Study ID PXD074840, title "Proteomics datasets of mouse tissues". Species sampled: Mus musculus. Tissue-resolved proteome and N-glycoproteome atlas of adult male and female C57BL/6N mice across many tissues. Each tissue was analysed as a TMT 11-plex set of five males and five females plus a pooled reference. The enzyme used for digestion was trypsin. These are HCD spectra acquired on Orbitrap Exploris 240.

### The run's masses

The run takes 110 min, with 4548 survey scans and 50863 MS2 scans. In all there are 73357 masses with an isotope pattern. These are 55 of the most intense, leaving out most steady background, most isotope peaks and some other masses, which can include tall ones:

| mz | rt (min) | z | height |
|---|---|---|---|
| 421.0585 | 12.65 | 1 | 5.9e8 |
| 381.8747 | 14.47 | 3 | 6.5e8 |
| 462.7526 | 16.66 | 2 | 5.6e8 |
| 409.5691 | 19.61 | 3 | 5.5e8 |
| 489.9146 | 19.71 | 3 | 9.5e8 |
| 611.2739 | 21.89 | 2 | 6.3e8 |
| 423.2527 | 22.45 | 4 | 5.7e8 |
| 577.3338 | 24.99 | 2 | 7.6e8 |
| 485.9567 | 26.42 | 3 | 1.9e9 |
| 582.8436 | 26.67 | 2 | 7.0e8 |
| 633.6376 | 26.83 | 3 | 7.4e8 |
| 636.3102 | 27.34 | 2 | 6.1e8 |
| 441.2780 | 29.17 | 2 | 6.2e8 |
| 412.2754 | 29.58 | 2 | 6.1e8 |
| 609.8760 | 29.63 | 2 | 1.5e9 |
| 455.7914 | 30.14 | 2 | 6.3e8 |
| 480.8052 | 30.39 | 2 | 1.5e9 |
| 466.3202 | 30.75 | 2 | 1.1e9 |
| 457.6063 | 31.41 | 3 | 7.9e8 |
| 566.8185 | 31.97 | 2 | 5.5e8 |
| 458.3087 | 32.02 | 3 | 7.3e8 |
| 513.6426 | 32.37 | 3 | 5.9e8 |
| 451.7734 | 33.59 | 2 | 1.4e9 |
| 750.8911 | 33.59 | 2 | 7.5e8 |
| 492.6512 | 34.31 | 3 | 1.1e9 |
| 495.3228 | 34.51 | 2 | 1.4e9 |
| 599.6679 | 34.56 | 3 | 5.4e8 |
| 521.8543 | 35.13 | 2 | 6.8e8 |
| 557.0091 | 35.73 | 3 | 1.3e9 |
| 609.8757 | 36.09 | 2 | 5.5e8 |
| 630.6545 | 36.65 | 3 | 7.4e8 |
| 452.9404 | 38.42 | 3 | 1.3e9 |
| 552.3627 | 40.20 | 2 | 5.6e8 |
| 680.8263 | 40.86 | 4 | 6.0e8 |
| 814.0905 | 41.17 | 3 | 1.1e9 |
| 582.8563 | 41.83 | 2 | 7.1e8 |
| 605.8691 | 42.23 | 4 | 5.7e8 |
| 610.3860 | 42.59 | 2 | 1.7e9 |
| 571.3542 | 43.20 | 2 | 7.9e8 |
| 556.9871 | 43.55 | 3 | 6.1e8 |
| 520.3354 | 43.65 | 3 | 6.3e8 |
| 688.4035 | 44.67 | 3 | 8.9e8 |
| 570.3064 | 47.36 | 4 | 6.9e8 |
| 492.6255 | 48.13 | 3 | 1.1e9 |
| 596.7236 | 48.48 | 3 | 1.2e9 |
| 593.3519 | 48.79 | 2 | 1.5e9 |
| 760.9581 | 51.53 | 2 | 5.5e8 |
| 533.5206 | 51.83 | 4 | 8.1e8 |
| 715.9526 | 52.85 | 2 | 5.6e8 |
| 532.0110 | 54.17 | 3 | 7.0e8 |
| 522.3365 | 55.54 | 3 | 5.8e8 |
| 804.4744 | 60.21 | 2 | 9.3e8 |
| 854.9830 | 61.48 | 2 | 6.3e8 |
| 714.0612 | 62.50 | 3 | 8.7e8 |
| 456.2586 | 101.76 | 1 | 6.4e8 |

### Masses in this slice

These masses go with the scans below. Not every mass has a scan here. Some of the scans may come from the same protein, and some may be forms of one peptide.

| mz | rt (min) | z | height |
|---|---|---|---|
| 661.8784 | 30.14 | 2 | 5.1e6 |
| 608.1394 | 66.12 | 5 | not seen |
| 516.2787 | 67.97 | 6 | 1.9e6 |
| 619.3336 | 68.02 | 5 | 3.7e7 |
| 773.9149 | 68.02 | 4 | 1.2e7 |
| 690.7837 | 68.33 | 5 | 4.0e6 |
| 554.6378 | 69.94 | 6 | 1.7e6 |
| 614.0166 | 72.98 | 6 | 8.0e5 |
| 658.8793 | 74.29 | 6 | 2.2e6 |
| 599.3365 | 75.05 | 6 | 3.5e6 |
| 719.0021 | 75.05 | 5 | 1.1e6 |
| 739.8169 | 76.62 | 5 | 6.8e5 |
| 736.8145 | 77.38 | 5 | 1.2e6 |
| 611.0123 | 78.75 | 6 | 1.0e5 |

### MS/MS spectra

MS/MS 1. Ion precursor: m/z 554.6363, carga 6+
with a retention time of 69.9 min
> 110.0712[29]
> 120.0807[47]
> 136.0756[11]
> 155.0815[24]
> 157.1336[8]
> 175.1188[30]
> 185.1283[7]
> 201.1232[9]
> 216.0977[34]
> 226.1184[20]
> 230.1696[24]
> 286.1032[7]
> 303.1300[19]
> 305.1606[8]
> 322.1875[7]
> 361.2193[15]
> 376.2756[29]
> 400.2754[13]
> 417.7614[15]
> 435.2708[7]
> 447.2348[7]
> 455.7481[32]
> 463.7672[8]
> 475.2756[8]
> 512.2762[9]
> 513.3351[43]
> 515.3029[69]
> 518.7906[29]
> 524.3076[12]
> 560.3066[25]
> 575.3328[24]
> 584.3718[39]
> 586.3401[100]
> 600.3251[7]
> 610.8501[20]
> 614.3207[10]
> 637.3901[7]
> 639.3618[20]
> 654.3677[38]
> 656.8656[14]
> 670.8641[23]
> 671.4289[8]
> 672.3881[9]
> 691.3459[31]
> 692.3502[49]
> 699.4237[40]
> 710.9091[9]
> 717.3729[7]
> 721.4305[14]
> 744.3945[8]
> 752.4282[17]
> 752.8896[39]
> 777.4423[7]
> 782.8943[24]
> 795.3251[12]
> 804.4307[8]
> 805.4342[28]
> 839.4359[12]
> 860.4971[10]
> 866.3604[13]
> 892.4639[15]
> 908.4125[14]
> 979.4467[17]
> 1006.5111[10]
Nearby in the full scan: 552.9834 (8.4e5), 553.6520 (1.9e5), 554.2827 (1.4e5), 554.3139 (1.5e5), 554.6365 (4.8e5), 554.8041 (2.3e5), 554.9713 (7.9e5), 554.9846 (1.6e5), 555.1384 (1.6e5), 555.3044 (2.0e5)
Peptide: [TMT6plex]-VADALAN[Deamidated]AAGHLDDLPGALSALSDLHAHK[TMT6plex], 90%
Source protein: a variant or close relative of Hemoglobin subunit alpha (Hba, P01942)
Annotated peaks: 376.2756 is y1; 513.3351 is y2; 584.3718 is y3; 721.4305 is y4; 361.2193 is y4++; 417.7614 is y5++; 475.2756 is y6++; 518.7906 is y7++; 575.3328 is y8++; 610.8501 is y9++; 654.3677 is y10++; 710.9091 is y11++; 400.2754 is b2; 515.3029 is b3; 586.3401 is b4; 699.4237 is b5; 782.8943 is b14++; 839.4359 is b15++; 671.4289 is a5; 155.0815 is int(PG); 157.1336 is int(AL-CO); 185.1283 is int(AL); 201.1232 is int(LS); 226.1184 is int(PGA); 322.1875 is int(LHA); 110.0712 is imm(H); 230.1696 is whole tag

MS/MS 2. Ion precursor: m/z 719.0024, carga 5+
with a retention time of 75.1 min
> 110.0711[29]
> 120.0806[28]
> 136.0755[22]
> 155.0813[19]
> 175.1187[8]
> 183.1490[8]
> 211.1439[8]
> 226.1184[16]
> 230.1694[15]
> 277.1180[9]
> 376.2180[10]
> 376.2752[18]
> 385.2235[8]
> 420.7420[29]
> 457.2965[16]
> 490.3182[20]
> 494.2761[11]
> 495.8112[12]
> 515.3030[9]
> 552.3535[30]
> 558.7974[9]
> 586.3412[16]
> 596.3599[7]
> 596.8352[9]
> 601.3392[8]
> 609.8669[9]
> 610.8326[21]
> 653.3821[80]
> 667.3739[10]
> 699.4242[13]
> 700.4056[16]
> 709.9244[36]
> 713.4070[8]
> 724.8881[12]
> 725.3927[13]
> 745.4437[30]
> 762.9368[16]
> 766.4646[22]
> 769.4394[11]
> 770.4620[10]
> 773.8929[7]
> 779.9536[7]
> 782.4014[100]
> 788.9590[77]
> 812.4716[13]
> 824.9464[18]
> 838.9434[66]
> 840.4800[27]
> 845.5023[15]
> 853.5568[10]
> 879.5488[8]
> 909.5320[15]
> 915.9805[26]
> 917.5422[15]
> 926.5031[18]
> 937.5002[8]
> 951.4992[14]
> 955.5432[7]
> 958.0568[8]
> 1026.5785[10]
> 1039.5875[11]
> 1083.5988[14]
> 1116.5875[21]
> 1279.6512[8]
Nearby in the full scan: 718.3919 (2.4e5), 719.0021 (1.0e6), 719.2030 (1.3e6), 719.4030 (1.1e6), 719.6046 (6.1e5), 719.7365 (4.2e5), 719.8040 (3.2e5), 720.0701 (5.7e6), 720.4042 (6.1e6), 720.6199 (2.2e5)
Against scan 1, this peptide measures about 268.20 Da heavier. Shared peaks include scan 1's b3, b4 and b5.
Peptide: [TMT6plex]-VADALANAAGHLDDLPGALSALSDLHAHK[TMT6plex]LR, 99%
Source protein: a variant or close relative of Hemoglobin subunit alpha (Hba, P01942)
Annotated peaks: 175.1187 is y1; 853.5568 is y5; 495.8112 is y6++; 552.3535 is y7++; 609.8669 is y8++; 653.3821 is y9++; 709.9244 is y10++; 745.4437 is y11++; 788.9590 is y12++; 845.5023 is y13++; 909.5320 is y15++; 958.0568 is y16++; 515.3030 is b3; 586.3412 is b4; 699.4242 is b5; 770.4620 is b6; 955.5432 is b8; 1026.5785 is b9; 1083.5988 is b10; 610.8326 is b11++; 667.3739 is b12++; 724.8881 is b13++; 782.4014 is b14++; 838.9434 is b15++; 915.9805 is b17++; 951.4992 is b18++; 779.9536 is y12-H2O++; 773.8929 is b14-NH3++; 155.0813 is int(PG); 183.1490 is int(LP-CO); 211.1439 is int(LP); 226.1184 is int(PGA); 110.0711 is imm(H); 230.1694 is whole tag; 725.3927 is b13++ iso1
Probably mixed in: [TMT6plex]-IEEVPELPLVVEDK[TMT6plex]VEGYK[TMT6plex], charge 4, m/z 718.92; its peaks: 376.2752 is y1; 596.3599 is y3; 601.3392 is b3; 700.4056 is b4; 926.5031 is b6; 1039.5875 is b7

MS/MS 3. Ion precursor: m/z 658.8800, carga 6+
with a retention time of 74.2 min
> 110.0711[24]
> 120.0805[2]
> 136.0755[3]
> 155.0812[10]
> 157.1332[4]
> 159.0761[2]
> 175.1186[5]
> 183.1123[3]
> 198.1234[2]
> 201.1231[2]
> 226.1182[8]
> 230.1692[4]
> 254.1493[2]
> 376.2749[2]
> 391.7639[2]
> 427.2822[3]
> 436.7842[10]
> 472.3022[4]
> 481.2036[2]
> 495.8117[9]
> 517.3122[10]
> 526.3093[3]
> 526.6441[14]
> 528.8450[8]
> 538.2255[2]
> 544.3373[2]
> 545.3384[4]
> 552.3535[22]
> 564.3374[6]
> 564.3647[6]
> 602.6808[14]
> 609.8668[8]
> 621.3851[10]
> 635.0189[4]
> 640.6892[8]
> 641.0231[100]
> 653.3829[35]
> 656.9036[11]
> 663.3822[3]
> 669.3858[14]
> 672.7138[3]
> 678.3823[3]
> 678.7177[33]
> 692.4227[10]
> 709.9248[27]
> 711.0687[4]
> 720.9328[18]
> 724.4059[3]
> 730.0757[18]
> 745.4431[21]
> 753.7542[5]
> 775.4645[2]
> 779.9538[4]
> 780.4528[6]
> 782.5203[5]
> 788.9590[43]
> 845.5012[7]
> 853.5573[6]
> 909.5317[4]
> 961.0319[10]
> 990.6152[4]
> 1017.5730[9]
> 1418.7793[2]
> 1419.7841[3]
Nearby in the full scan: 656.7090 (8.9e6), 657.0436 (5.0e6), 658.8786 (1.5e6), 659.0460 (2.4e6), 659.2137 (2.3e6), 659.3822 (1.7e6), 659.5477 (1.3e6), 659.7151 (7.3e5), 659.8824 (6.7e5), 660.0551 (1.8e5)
Relative to scan 2, the neutral mass is about 357.26 Da heavier. Recurring here: scan 2's y7++, y8++, y9++, y10++, y11++, y12++, y13++ and y15++. Moved by the same mass, divided by the ion's charge: scan 2's b14++ to 961.0319 (b15++ here), b15++ to 1017.5730 (b16++ here).
Peptide: [TMT6plex]-K[TMT6plex]VADALANAAGHLDDLPGALSALSDLHAHK[TMT6plex]LR, 99%
Source protein: a variant or close relative of Hemoglobin subunit alpha (Hba, P01942)
Annotated peaks: 175.1186 is y1; 782.5203 is y4; 391.7639 is y4++; 853.5573 is y5; 427.2822 is y5++; 990.6152 is y6; 495.8117 is y6++; 552.3535 is y7++; 609.8668 is y8++; 653.3829 is y9++; 709.9248 is y10++; 745.4431 is y11++; 788.9590 is y12++; 526.3093 is y12+++; 845.5012 is y13++; 909.5317 is y15++; 436.7842 is b4++; 472.3022 is b5++; 528.8450 is b6++; 564.3647 is b7++; 621.3851 is b8++; 656.9036 is b9++; 692.4227 is b10++; 720.9328 is b11++; 526.6441 is b12+++; 564.3374 is b13+++; 602.6808 is b14+++; 961.0319 is b15++; 641.0231 is b15+++; 1017.5730 is b16++; 678.7177 is b16+++; 711.0687 is b17+++; 730.0757 is b18+++; 753.7542 is b19+++; 779.9538 is y12-H2O++; 780.4528 is b12-H2O++; 155.0812 is int(PG); 159.0761 is int(SA); 183.1123 is int(LS-H2O); 201.1231 is int(LS); 226.1182 is int(PGA); 481.2036 is int(HLDD); 110.0711 is imm(H); 230.1692 is whole tag

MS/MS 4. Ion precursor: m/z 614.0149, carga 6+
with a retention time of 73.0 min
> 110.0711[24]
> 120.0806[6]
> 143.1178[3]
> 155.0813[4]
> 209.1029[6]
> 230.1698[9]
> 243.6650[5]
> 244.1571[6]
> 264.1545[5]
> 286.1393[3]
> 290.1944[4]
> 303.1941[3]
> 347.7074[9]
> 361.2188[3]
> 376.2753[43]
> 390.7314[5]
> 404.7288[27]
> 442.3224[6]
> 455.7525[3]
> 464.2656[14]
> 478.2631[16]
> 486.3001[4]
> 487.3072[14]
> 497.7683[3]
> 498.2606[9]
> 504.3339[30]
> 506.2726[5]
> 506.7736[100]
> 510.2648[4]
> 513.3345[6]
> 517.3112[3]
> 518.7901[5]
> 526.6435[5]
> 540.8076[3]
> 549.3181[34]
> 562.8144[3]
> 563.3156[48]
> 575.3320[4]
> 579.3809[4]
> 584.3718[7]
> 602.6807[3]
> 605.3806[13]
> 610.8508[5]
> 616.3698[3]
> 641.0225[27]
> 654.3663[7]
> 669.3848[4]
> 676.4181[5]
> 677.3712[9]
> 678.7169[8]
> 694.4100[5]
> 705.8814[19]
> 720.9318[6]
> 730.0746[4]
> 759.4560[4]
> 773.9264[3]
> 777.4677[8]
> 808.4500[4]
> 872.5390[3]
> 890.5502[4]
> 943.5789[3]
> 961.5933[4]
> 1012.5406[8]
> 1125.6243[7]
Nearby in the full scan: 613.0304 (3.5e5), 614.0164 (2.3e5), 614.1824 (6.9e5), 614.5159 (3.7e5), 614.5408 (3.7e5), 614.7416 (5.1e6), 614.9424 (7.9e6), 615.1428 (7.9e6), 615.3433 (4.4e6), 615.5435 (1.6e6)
Relative to scan 3, the neutral mass is about 269.19 Da lighter. The peaks in common include that scan's b11++, b12+++, b14+++, b15+++, b16+++ and b18+++. Shifted by that mass, divided by the ion's charge: scan 3's y4 to 513.3345 (y2 here), y5 to 584.3718 (y3 here), y6++ to 361.2188 (y4++ here), y9++ to 518.7901 (y7++ here), y10++ to 575.3320 (y8++ here).
Peptide: [TMT6plex]-K[TMT6plex]VADALANAAGHLDDLPGALSALSDLHAHK[TMT6plex], 98%
Source protein: a variant or close relative of Hemoglobin subunit alpha (Hba, P01942)
Annotated peaks: 376.2753 is y1; 513.3345 is y2; 584.3718 is y3; 361.2188 is y4++; 518.7901 is y7++; 575.3320 is y8++; 610.8508 is y9++; 654.3663 is y10++; 720.9318 is b11++; 526.6435 is b12+++; 602.6807 is b14+++; 641.0225 is b15+++; 678.7169 is b16+++; 730.0746 is b18+++; 286.1393 is int(VAD); 110.0711 is imm(H); 230.1698 is whole tag
Probably mixed in: [TMT6plex]-VIHDNFGIVEGLM[Oxidation]TTVHAITATQK[TMT6plex], charge 5, m/z 614.74; its peaks: 442.3224 is b2; 504.3339 is y2; 579.3809 is b3; 605.3806 is y3; 676.4181 is y4; 694.4100 is b4; 777.4677 is y5; 808.4500 is b5; 890.5502 is y6; 961.5933 is y7; 1012.5406 is b7; 1125.6243 is b8

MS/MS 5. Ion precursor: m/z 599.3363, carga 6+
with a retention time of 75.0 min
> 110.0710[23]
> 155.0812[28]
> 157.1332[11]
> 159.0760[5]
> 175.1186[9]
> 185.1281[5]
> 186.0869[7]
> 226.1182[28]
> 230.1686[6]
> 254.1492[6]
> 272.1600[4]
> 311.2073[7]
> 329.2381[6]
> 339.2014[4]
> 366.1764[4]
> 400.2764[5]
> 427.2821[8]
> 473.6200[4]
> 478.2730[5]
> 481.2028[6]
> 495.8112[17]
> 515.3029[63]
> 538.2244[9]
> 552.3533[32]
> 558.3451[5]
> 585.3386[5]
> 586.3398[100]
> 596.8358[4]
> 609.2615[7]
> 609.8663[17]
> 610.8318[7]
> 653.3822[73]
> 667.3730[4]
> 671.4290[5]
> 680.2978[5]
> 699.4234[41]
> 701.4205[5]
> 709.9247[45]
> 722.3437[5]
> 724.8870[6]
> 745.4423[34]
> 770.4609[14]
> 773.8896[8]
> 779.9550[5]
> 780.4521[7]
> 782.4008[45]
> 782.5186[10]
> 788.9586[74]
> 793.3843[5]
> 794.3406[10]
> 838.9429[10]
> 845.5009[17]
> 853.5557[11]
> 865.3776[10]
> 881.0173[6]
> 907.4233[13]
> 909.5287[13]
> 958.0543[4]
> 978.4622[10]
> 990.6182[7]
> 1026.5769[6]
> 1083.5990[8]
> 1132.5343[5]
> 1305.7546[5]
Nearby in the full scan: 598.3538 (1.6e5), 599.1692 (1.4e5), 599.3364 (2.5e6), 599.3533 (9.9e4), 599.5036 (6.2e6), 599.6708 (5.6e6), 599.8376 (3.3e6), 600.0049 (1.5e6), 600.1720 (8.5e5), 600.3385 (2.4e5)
Same neutral mass as scan 2, in a different charge state and at about the same time. The peaks in common include that scan's y8++, y9++, y10++, y11++, y12++, y13++, y15++ and y16++.
Peptide: [TMT6plex]-VADALANAAGHLDDLPGALSALSDLHAHK[TMT6plex]LR, 99%
Source protein: a variant or close relative of Hemoglobin subunit alpha (Hba, P01942)
Annotated peaks: 175.1186 is y1; 782.5186 is y4; 853.5557 is y5; 427.2821 is y5++; 990.6182 is y6; 495.8112 is y6++; 552.3533 is y7++; 609.8663 is y8++; 1305.7546 is y9; 653.3822 is y9++; 709.9247 is y10++; 473.6200 is y10+++; 745.4423 is y11++; 788.9586 is y12++; 845.5009 is y13++; 881.0173 is y14++; 909.5287 is y15++; 958.0543 is y16++; 329.2381 is b1; 400.2764 is b2; 515.3029 is b3; 586.3398 is b4; 699.4234 is b5; 770.4609 is b6; 1026.5769 is b9; 1083.5990 is b10; 610.8318 is b11++; 667.3730 is b12++; 724.8870 is b13++; 782.4008 is b14++; 838.9429 is b15++; 779.9550 is y12-H2O++; 780.4521 is y12-NH3++; 773.8896 is b14-NH3++; 558.3451 is a4; 671.4290 is a5; 155.0812 is int(PG); 157.1332 is int(AL-CO); 159.0760 is int(SA); 185.1281 is int(AL); 186.0869 is int(AN); 226.1182 is int(PGA); 254.1492 is int(ALS-H2O); 272.1600 is int(ALS); 339.2014 is int(LPGA); 366.1764 is int(HLD); 481.2028 is int(HLDD); 110.0710 is imm(H); 230.1686 is whole tag

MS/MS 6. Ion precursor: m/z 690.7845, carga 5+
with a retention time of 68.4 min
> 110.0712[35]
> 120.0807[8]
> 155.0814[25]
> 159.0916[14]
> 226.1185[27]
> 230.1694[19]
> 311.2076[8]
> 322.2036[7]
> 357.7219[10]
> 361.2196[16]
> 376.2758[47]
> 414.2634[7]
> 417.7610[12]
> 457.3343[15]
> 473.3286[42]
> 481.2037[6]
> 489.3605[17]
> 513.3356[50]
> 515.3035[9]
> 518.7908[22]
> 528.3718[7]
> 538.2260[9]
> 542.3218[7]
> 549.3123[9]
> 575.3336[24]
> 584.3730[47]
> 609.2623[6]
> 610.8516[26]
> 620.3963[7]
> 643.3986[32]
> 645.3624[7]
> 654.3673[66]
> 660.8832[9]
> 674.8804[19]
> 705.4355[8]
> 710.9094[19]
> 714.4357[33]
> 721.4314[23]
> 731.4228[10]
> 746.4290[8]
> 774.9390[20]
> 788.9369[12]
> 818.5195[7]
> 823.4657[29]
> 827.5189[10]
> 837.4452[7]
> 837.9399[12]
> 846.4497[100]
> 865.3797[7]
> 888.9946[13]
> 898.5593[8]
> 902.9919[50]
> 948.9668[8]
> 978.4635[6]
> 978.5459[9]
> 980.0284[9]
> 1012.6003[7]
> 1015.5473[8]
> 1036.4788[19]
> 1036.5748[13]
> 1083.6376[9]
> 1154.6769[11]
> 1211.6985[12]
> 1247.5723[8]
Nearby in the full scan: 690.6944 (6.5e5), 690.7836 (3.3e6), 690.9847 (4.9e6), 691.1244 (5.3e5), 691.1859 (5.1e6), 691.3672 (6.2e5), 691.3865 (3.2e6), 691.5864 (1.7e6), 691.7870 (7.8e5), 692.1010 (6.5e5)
Against scan 4, the neutral mass is about 229.16 Da lighter. Shared peaks include that scan's y1, y2, y3, y4++, y7++, y8++, y9++ and y10++.
Peptide: K[TMT6plex]VADALANAAGHLDDLPGALSALSDLHAHK[TMT6plex], 95%
Source protein: a variant or close relative of Hemoglobin subunit alpha (Hba, P01942)
Annotated peaks: 376.2758 is y1; 513.3356 is y2; 584.3730 is y3; 721.4314 is y4; 361.2196 is y4++; 417.7610 is y5++; 1036.5748 is y7; 518.7908 is y7++; 575.3336 is y8++; 610.8516 is y9++; 654.3673 is y10++; 710.9094 is y11++; 746.4290 is y12++; 774.9390 is y13++; 823.4657 is y14++; 549.3123 is y14+++; 457.3343 is b2; 528.3718 is b3; 643.3986 is b4; 322.2036 is b4++; 714.4357 is b5; 357.7219 is b5++; 827.5189 is b6; 414.2634 is b6++; 898.5593 is b7; 1012.6003 is b8; 1083.6376 is b9; 542.3218 is b9++; 1154.6769 is b10; 1211.6985 is b11; 674.8804 is b12++; 731.4228 is b13++; 788.9369 is b14++; 846.4497 is b15++; 902.9919 is b16++; 980.0284 is b18++; 1015.5473 is b19++; 645.3624 is y10-H2O++; 837.4452 is b15-H2O++; 837.9399 is b15-NH3++; 155.0814 is int(PG); 226.1185 is int(PGA); 481.2037 is int(HLDD); 110.0712 is imm(H); 230.1694 is whole tag

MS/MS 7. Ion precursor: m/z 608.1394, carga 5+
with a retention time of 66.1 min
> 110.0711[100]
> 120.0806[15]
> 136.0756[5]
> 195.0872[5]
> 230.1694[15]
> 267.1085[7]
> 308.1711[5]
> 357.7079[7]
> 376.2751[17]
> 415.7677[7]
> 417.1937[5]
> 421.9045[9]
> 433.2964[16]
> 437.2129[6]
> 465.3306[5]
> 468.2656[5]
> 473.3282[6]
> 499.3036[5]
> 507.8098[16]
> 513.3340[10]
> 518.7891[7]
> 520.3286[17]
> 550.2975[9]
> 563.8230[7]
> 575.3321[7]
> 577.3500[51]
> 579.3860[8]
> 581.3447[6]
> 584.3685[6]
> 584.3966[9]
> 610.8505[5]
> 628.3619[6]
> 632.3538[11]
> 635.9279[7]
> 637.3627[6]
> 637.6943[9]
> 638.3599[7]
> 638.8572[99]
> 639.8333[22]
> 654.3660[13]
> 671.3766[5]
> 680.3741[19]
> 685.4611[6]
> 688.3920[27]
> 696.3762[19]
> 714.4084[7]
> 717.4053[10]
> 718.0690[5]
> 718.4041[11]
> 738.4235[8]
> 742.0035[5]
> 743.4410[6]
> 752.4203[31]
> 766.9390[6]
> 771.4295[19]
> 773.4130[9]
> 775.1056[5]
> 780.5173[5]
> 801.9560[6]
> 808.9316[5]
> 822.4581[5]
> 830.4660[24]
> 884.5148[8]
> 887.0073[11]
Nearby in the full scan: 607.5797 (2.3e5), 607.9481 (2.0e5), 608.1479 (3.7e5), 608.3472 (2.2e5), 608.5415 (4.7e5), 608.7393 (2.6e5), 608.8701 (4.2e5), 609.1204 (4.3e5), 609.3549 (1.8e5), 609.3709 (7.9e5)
Compared with scan 6, this peptide measures about 413.23 Da lighter. Shared peaks include scan 6's y1, y2, y3, y7++, y8++, y9++ and y10++. Moved by the same mass, divided by the ion's charge: that scan's b12++ to 468.2656 (b8++ here), b15++ to 639.8333 (b11++ here), b16++ to 696.3762 (b12++ here), b18++ to 773.4130 (b14++ here), b19++ to 808.9316 (b15++ here).
Peptide: [TMT6plex]-ALANAAGHLDDLPGALSALSDLHAHK[TMT6plex], 90%
Source protein: a variant or close relative of Hemoglobin subunit alpha (Hba, P01942)
Annotated peaks: 376.2751 is y1; 513.3340 is y2; 584.3685 is y3; 518.7891 is y7++; 575.3321 is y8++; 610.8505 is y9++; 654.3660 is y10++; 468.2656 is b8++; 639.8333 is b11++; 696.3762 is b12++; 773.4130 is b14++; 808.9316 is b15++; 308.1711 is int(GHL); 437.2129 is int(DLHA); 110.0711 is imm(H); 230.1694 is whole tag

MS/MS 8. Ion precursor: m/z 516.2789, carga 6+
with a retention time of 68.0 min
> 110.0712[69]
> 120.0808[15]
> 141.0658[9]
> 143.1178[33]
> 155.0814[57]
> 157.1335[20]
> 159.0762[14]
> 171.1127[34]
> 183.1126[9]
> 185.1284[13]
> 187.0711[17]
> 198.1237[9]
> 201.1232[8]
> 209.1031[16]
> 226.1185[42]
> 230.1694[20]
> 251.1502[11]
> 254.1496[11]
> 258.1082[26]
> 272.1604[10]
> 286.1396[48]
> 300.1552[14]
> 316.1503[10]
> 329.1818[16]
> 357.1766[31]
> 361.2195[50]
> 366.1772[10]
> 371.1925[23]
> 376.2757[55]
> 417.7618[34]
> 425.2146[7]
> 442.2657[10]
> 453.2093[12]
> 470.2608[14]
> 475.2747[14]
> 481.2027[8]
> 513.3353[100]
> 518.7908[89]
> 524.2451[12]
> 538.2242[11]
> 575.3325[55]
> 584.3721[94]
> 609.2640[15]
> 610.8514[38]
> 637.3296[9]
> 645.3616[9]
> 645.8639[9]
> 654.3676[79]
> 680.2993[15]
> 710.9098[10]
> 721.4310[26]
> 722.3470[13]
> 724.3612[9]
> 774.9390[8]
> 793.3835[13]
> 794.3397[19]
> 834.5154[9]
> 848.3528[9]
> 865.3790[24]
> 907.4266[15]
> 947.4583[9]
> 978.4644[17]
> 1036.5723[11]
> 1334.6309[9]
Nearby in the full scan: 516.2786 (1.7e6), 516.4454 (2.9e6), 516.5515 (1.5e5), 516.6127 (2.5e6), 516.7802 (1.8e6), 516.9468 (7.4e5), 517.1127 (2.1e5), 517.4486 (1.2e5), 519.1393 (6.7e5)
Compared with scan 7, the neutral mass is about 55.97 Da heavier. The peaks in common include that scan's y1, y2, y3, y7++, y8++, y9++ and y10++. Moved by the same mass, divided by the ion's charge: that scan's b12++ to 724.3612 (b15++ here).
Peptide: VADALANAAGHLDDLPGALSALSDLHAHK[TMT6plex], 99%
Source protein: a variant or close relative of Hemoglobin subunit alpha (Hba, P01942)
Annotated peaks: 376.2757 is y1; 513.3353 is y2; 584.3721 is y3; 721.4310 is y4; 361.2195 is y4++; 834.5154 is y5; 417.7618 is y5++; 475.2747 is y6++; 1036.5723 is y7; 518.7908 is y7++; 575.3325 is y8++; 610.8514 is y9++; 654.3676 is y10++; 710.9098 is y11++; 774.9390 is y13++; 171.1127 is b2; 286.1396 is b3; 357.1766 is b4; 470.2608 is b5; 1334.6309 is b14; 724.3612 is b15++; 645.3616 is y10-H2O++; 637.3296 is b7-H2O; 143.1178 is a2; 329.1818 is a4; 442.2657 is a5; 141.0658 is int(SA-H2O); 155.0814 is int(PG); 157.1335 is int(AL-CO); 159.0762 is int(SA); 183.1126 is int(LS-H2O); 185.1284 is int(AL); 187.0711 is int(AD); 201.1232 is int(LS); 209.1031 is int(HA); 226.1185 is int(PGA); 251.1502 is int(HL); 254.1496 is int(ALS-H2O); 258.1082 is int(ADA); 272.1604 is int(ALS); 300.1552 is int(DAL); 316.1503 is int(LSD); 366.1772 is int(HLD); 371.1925 is int(ADAL); 453.2093 is int(SDLH); 481.2027 is int(HLDD); 110.0712 is imm(H); 230.1694 is whole tag; 645.8639 is y10-H2O++ iso1

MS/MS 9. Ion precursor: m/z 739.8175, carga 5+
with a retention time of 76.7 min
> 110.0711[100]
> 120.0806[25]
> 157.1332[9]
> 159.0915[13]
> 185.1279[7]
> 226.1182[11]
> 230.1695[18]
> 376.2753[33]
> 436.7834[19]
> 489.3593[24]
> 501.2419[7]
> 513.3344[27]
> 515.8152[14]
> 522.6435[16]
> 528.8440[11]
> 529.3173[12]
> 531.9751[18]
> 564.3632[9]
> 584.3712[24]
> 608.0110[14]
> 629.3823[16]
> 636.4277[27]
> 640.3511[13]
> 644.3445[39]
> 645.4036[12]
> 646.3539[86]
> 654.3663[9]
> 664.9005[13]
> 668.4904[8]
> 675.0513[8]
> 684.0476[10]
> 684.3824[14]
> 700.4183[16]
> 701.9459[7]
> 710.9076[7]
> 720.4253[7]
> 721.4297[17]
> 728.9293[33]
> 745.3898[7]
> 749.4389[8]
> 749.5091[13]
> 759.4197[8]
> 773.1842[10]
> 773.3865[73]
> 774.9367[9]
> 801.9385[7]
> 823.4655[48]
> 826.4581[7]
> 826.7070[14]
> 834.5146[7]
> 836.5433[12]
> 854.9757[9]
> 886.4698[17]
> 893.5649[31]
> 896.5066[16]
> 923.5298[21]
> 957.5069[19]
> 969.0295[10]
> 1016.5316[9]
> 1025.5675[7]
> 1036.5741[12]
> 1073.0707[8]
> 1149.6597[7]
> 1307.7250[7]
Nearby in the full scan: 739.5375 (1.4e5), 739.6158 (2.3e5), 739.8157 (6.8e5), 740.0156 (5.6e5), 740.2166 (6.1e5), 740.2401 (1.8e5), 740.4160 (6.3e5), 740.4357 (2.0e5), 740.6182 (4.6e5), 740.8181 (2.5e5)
Peptide: no confident match

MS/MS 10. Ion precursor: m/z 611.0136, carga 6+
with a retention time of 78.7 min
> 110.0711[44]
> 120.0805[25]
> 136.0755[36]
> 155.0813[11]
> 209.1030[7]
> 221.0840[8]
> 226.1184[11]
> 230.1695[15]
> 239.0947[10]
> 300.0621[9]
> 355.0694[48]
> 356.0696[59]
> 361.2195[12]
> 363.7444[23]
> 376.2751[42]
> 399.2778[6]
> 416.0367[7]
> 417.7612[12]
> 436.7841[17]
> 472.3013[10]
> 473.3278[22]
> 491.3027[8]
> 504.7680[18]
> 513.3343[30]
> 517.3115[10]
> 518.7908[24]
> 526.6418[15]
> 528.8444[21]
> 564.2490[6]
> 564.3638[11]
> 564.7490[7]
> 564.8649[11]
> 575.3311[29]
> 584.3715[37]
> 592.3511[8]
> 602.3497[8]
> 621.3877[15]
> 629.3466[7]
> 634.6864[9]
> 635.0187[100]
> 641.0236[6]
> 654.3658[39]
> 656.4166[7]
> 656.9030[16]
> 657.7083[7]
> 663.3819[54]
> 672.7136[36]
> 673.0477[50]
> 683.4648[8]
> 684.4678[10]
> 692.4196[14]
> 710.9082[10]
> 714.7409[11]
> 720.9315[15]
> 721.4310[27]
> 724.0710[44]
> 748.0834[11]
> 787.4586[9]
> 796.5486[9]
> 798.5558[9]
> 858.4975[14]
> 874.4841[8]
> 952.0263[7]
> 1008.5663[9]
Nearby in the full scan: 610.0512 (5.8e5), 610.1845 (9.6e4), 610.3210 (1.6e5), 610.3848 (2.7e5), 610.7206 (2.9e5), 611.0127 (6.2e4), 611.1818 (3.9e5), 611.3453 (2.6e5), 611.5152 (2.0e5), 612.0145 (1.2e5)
Peptide: [TMT6plex]-K[TMT6plex]VADALANAAGHLDD[Dehydrated]LPGALSALSDLHAHK[TMT6plex], 45%; [TMT6plex]-K[TMT6plex]VADALANAAGHLD[Dehydrated]DLPGALSALSDLHAHK[TMT6plex], 40%
The doubt is over which residue is modified.
Source protein: a variant or close relative of Hemoglobin subunit alpha (Hba, P01942)
Annotated peaks (best match): 376.2751 is y1; 513.3343 is y2; 584.3715 is y3; 721.4310 is y4; 361.2195 is y4++; 417.7612 is y5++; 518.7908 is y7++; 575.3311 is y8++; 654.3658 is y10++; 710.9082 is y11++; 436.7841 is b4++; 472.3013 is b5++; 528.8444 is b6++; 564.3638 is b7++; 621.3877 is b8++; 656.9030 is b9++; 692.4196 is b10++; 720.9315 is b11++; 526.6418 is b12+++; 952.0263 is b15++; 635.0187 is b15+++; 1008.5663 is b16++; 672.7136 is b16+++; 724.0710 is b18+++; 155.0813 is int(PG); 209.1030 is int(HA); 226.1184 is int(PGA); 110.0711 is imm(H); 230.1695 is whole tag; 564.8649 is b7++ iso1; 673.0477 is b16+++ iso1

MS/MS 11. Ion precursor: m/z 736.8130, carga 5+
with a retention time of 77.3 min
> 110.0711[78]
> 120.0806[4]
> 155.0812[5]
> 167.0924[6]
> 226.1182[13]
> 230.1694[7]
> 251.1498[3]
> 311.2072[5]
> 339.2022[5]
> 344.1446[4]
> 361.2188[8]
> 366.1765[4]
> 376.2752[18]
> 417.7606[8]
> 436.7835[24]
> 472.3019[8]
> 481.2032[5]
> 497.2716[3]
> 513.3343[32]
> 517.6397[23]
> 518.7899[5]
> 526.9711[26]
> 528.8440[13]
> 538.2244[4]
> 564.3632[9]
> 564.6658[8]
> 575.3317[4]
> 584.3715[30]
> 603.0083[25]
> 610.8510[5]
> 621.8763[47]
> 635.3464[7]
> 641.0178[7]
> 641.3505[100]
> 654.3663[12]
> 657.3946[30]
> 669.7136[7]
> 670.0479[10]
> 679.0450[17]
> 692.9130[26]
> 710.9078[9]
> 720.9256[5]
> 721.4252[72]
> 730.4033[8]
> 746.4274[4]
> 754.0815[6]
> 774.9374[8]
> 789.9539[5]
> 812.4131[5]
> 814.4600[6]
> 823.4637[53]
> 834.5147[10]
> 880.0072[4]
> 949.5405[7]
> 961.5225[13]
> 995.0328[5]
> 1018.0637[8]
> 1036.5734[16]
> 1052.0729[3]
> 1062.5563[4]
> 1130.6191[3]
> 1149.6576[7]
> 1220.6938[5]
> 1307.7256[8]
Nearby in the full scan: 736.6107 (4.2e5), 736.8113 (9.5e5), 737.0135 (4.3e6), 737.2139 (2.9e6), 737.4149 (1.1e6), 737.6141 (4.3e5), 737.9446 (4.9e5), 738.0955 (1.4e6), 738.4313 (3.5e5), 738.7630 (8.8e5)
Against scan 4, the neutral mass is about 0.98 Da heavier. Recurring here: that scan's y1, y2, y3, y4++, y7++, y8++, y9++ and y10++. Moved by the same mass, divided by the ion's charge: that scan's b12+++ to 526.9711, b14+++ to 603.0083, b15+++ to 641.3505, b16+++ to 679.0450, b18+++ to 730.4033.
Peptide: [TMT6plex]-K[TMT6plex]VADALAN[Deamidated]AAGHLDDLPGALSALSDLHAHK[TMT6plex], 99%
Source protein: a variant or close relative of Hemoglobin subunit alpha (Hba, P01942)
Annotated peaks: 376.2752 is y1; 513.3343 is y2; 584.3715 is y3; 721.4252 is y4; 361.2188 is y4++; 834.5147 is y5; 417.7606 is y5++; 949.5405 is y6; 1036.5734 is y7; 518.7899 is y7++; 1149.6576 is y8; 575.3317 is y8++; 1220.6938 is y9; 610.8510 is y9++; 1307.7256 is y10; 654.3663 is y10++; 710.9078 is y11++; 746.4274 is y12++; 774.9374 is y13++; 823.4637 is y14++; 880.0072 is y15++; 995.0328 is y17++; 436.7835 is b4++; 472.3019 is b5++; 528.8440 is b6++; 564.3632 is b7++; 621.8763 is b8++; 657.3946 is b9++; 692.9130 is b10++; 789.9539 is b12++; 526.9711 is b12+++; 564.6658 is b13+++; 603.0083 is b14+++; 961.5225 is b15++; 641.3505 is b15+++; 1018.0637 is b16++; 679.0450 is b16+++; 730.4033 is b18+++; 1130.6191 is b19++; 754.0815 is b19+++; 814.4600 is y14-H2O++; 155.0812 is int(PG); 226.1182 is int(PGA); 251.1498 is int(HL); 339.2022 is int(LPGA); 344.1446 is int(LDD); 366.1765 is int(HLD); 481.2032 is int(HLDD); 497.2716 is int(PGALSA); 110.0711 is imm(H); 230.1694 is whole tag

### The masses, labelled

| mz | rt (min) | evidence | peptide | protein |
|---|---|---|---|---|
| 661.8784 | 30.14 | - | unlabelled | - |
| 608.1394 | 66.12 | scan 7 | [TMT6plex]-ALANAAGHLDDLPGALSALSDLHAHK[TMT6plex] | a variant or close relative of Hba |
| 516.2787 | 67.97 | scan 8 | VADALANAAGHLDDLPGALSALSDLHAHK[TMT6plex] | a variant or close relative of Hba |
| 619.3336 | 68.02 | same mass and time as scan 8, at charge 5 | VADALANAAGHLDDLPGALSALSDLHAHK[TMT6plex] | a variant or close relative of Hba |
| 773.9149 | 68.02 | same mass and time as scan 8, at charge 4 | VADALANAAGHLDDLPGALSALSDLHAHK[TMT6plex] | a variant or close relative of Hba |
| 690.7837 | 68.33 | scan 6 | K[TMT6plex]VADALANAAGHLDDLPGALSALSDLHAHK[TMT6plex] | a variant or close relative of Hba |
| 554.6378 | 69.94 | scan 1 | [TMT6plex]-VADALAN[Deamidated]AAGHLDDLPGALSALSDLHAHK[TMT6plex] | a variant or close relative of Hba |
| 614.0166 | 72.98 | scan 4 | [TMT6plex]-K[TMT6plex]VADALANAAGHLDDLPGALSALSDLHAHK[TMT6plex] | a variant or close relative of Hba |
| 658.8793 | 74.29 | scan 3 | [TMT6plex]-K[TMT6plex]VADALANAAGHLDDLPGALSALSDLHAHK[TMT6plex]LR | a variant or close relative of Hba |
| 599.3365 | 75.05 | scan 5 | [TMT6plex]-VADALANAAGHLDDLPGALSALSDLHAHK[TMT6plex]LR | a variant or close relative of Hba |
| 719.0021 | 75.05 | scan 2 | [TMT6plex]-VADALANAAGHLDDLPGALSALSDLHAHK[TMT6plex]LR | a variant or close relative of Hba |
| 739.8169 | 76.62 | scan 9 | unlabelled | - |
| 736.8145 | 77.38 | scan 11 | [TMT6plex]-K[TMT6plex]VADALAN[Deamidated]AAGHLDDLPGALSALSDLHAHK[TMT6plex] | a variant or close relative of Hba |
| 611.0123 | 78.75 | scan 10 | [TMT6plex]-K[TMT6plex]VADALANAAGHLDD[Dehydrated]LPGALSALSDLHAHK[TMT6plex] (site uncertain) | a variant or close relative of Hba |

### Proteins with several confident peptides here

- Scans 1, 2, 3, 4, 5, 6, 7, 8, 10 and 11: 5 peptides of Hemoglobin subunit alpha (Hba, P01942) or of its close relatives.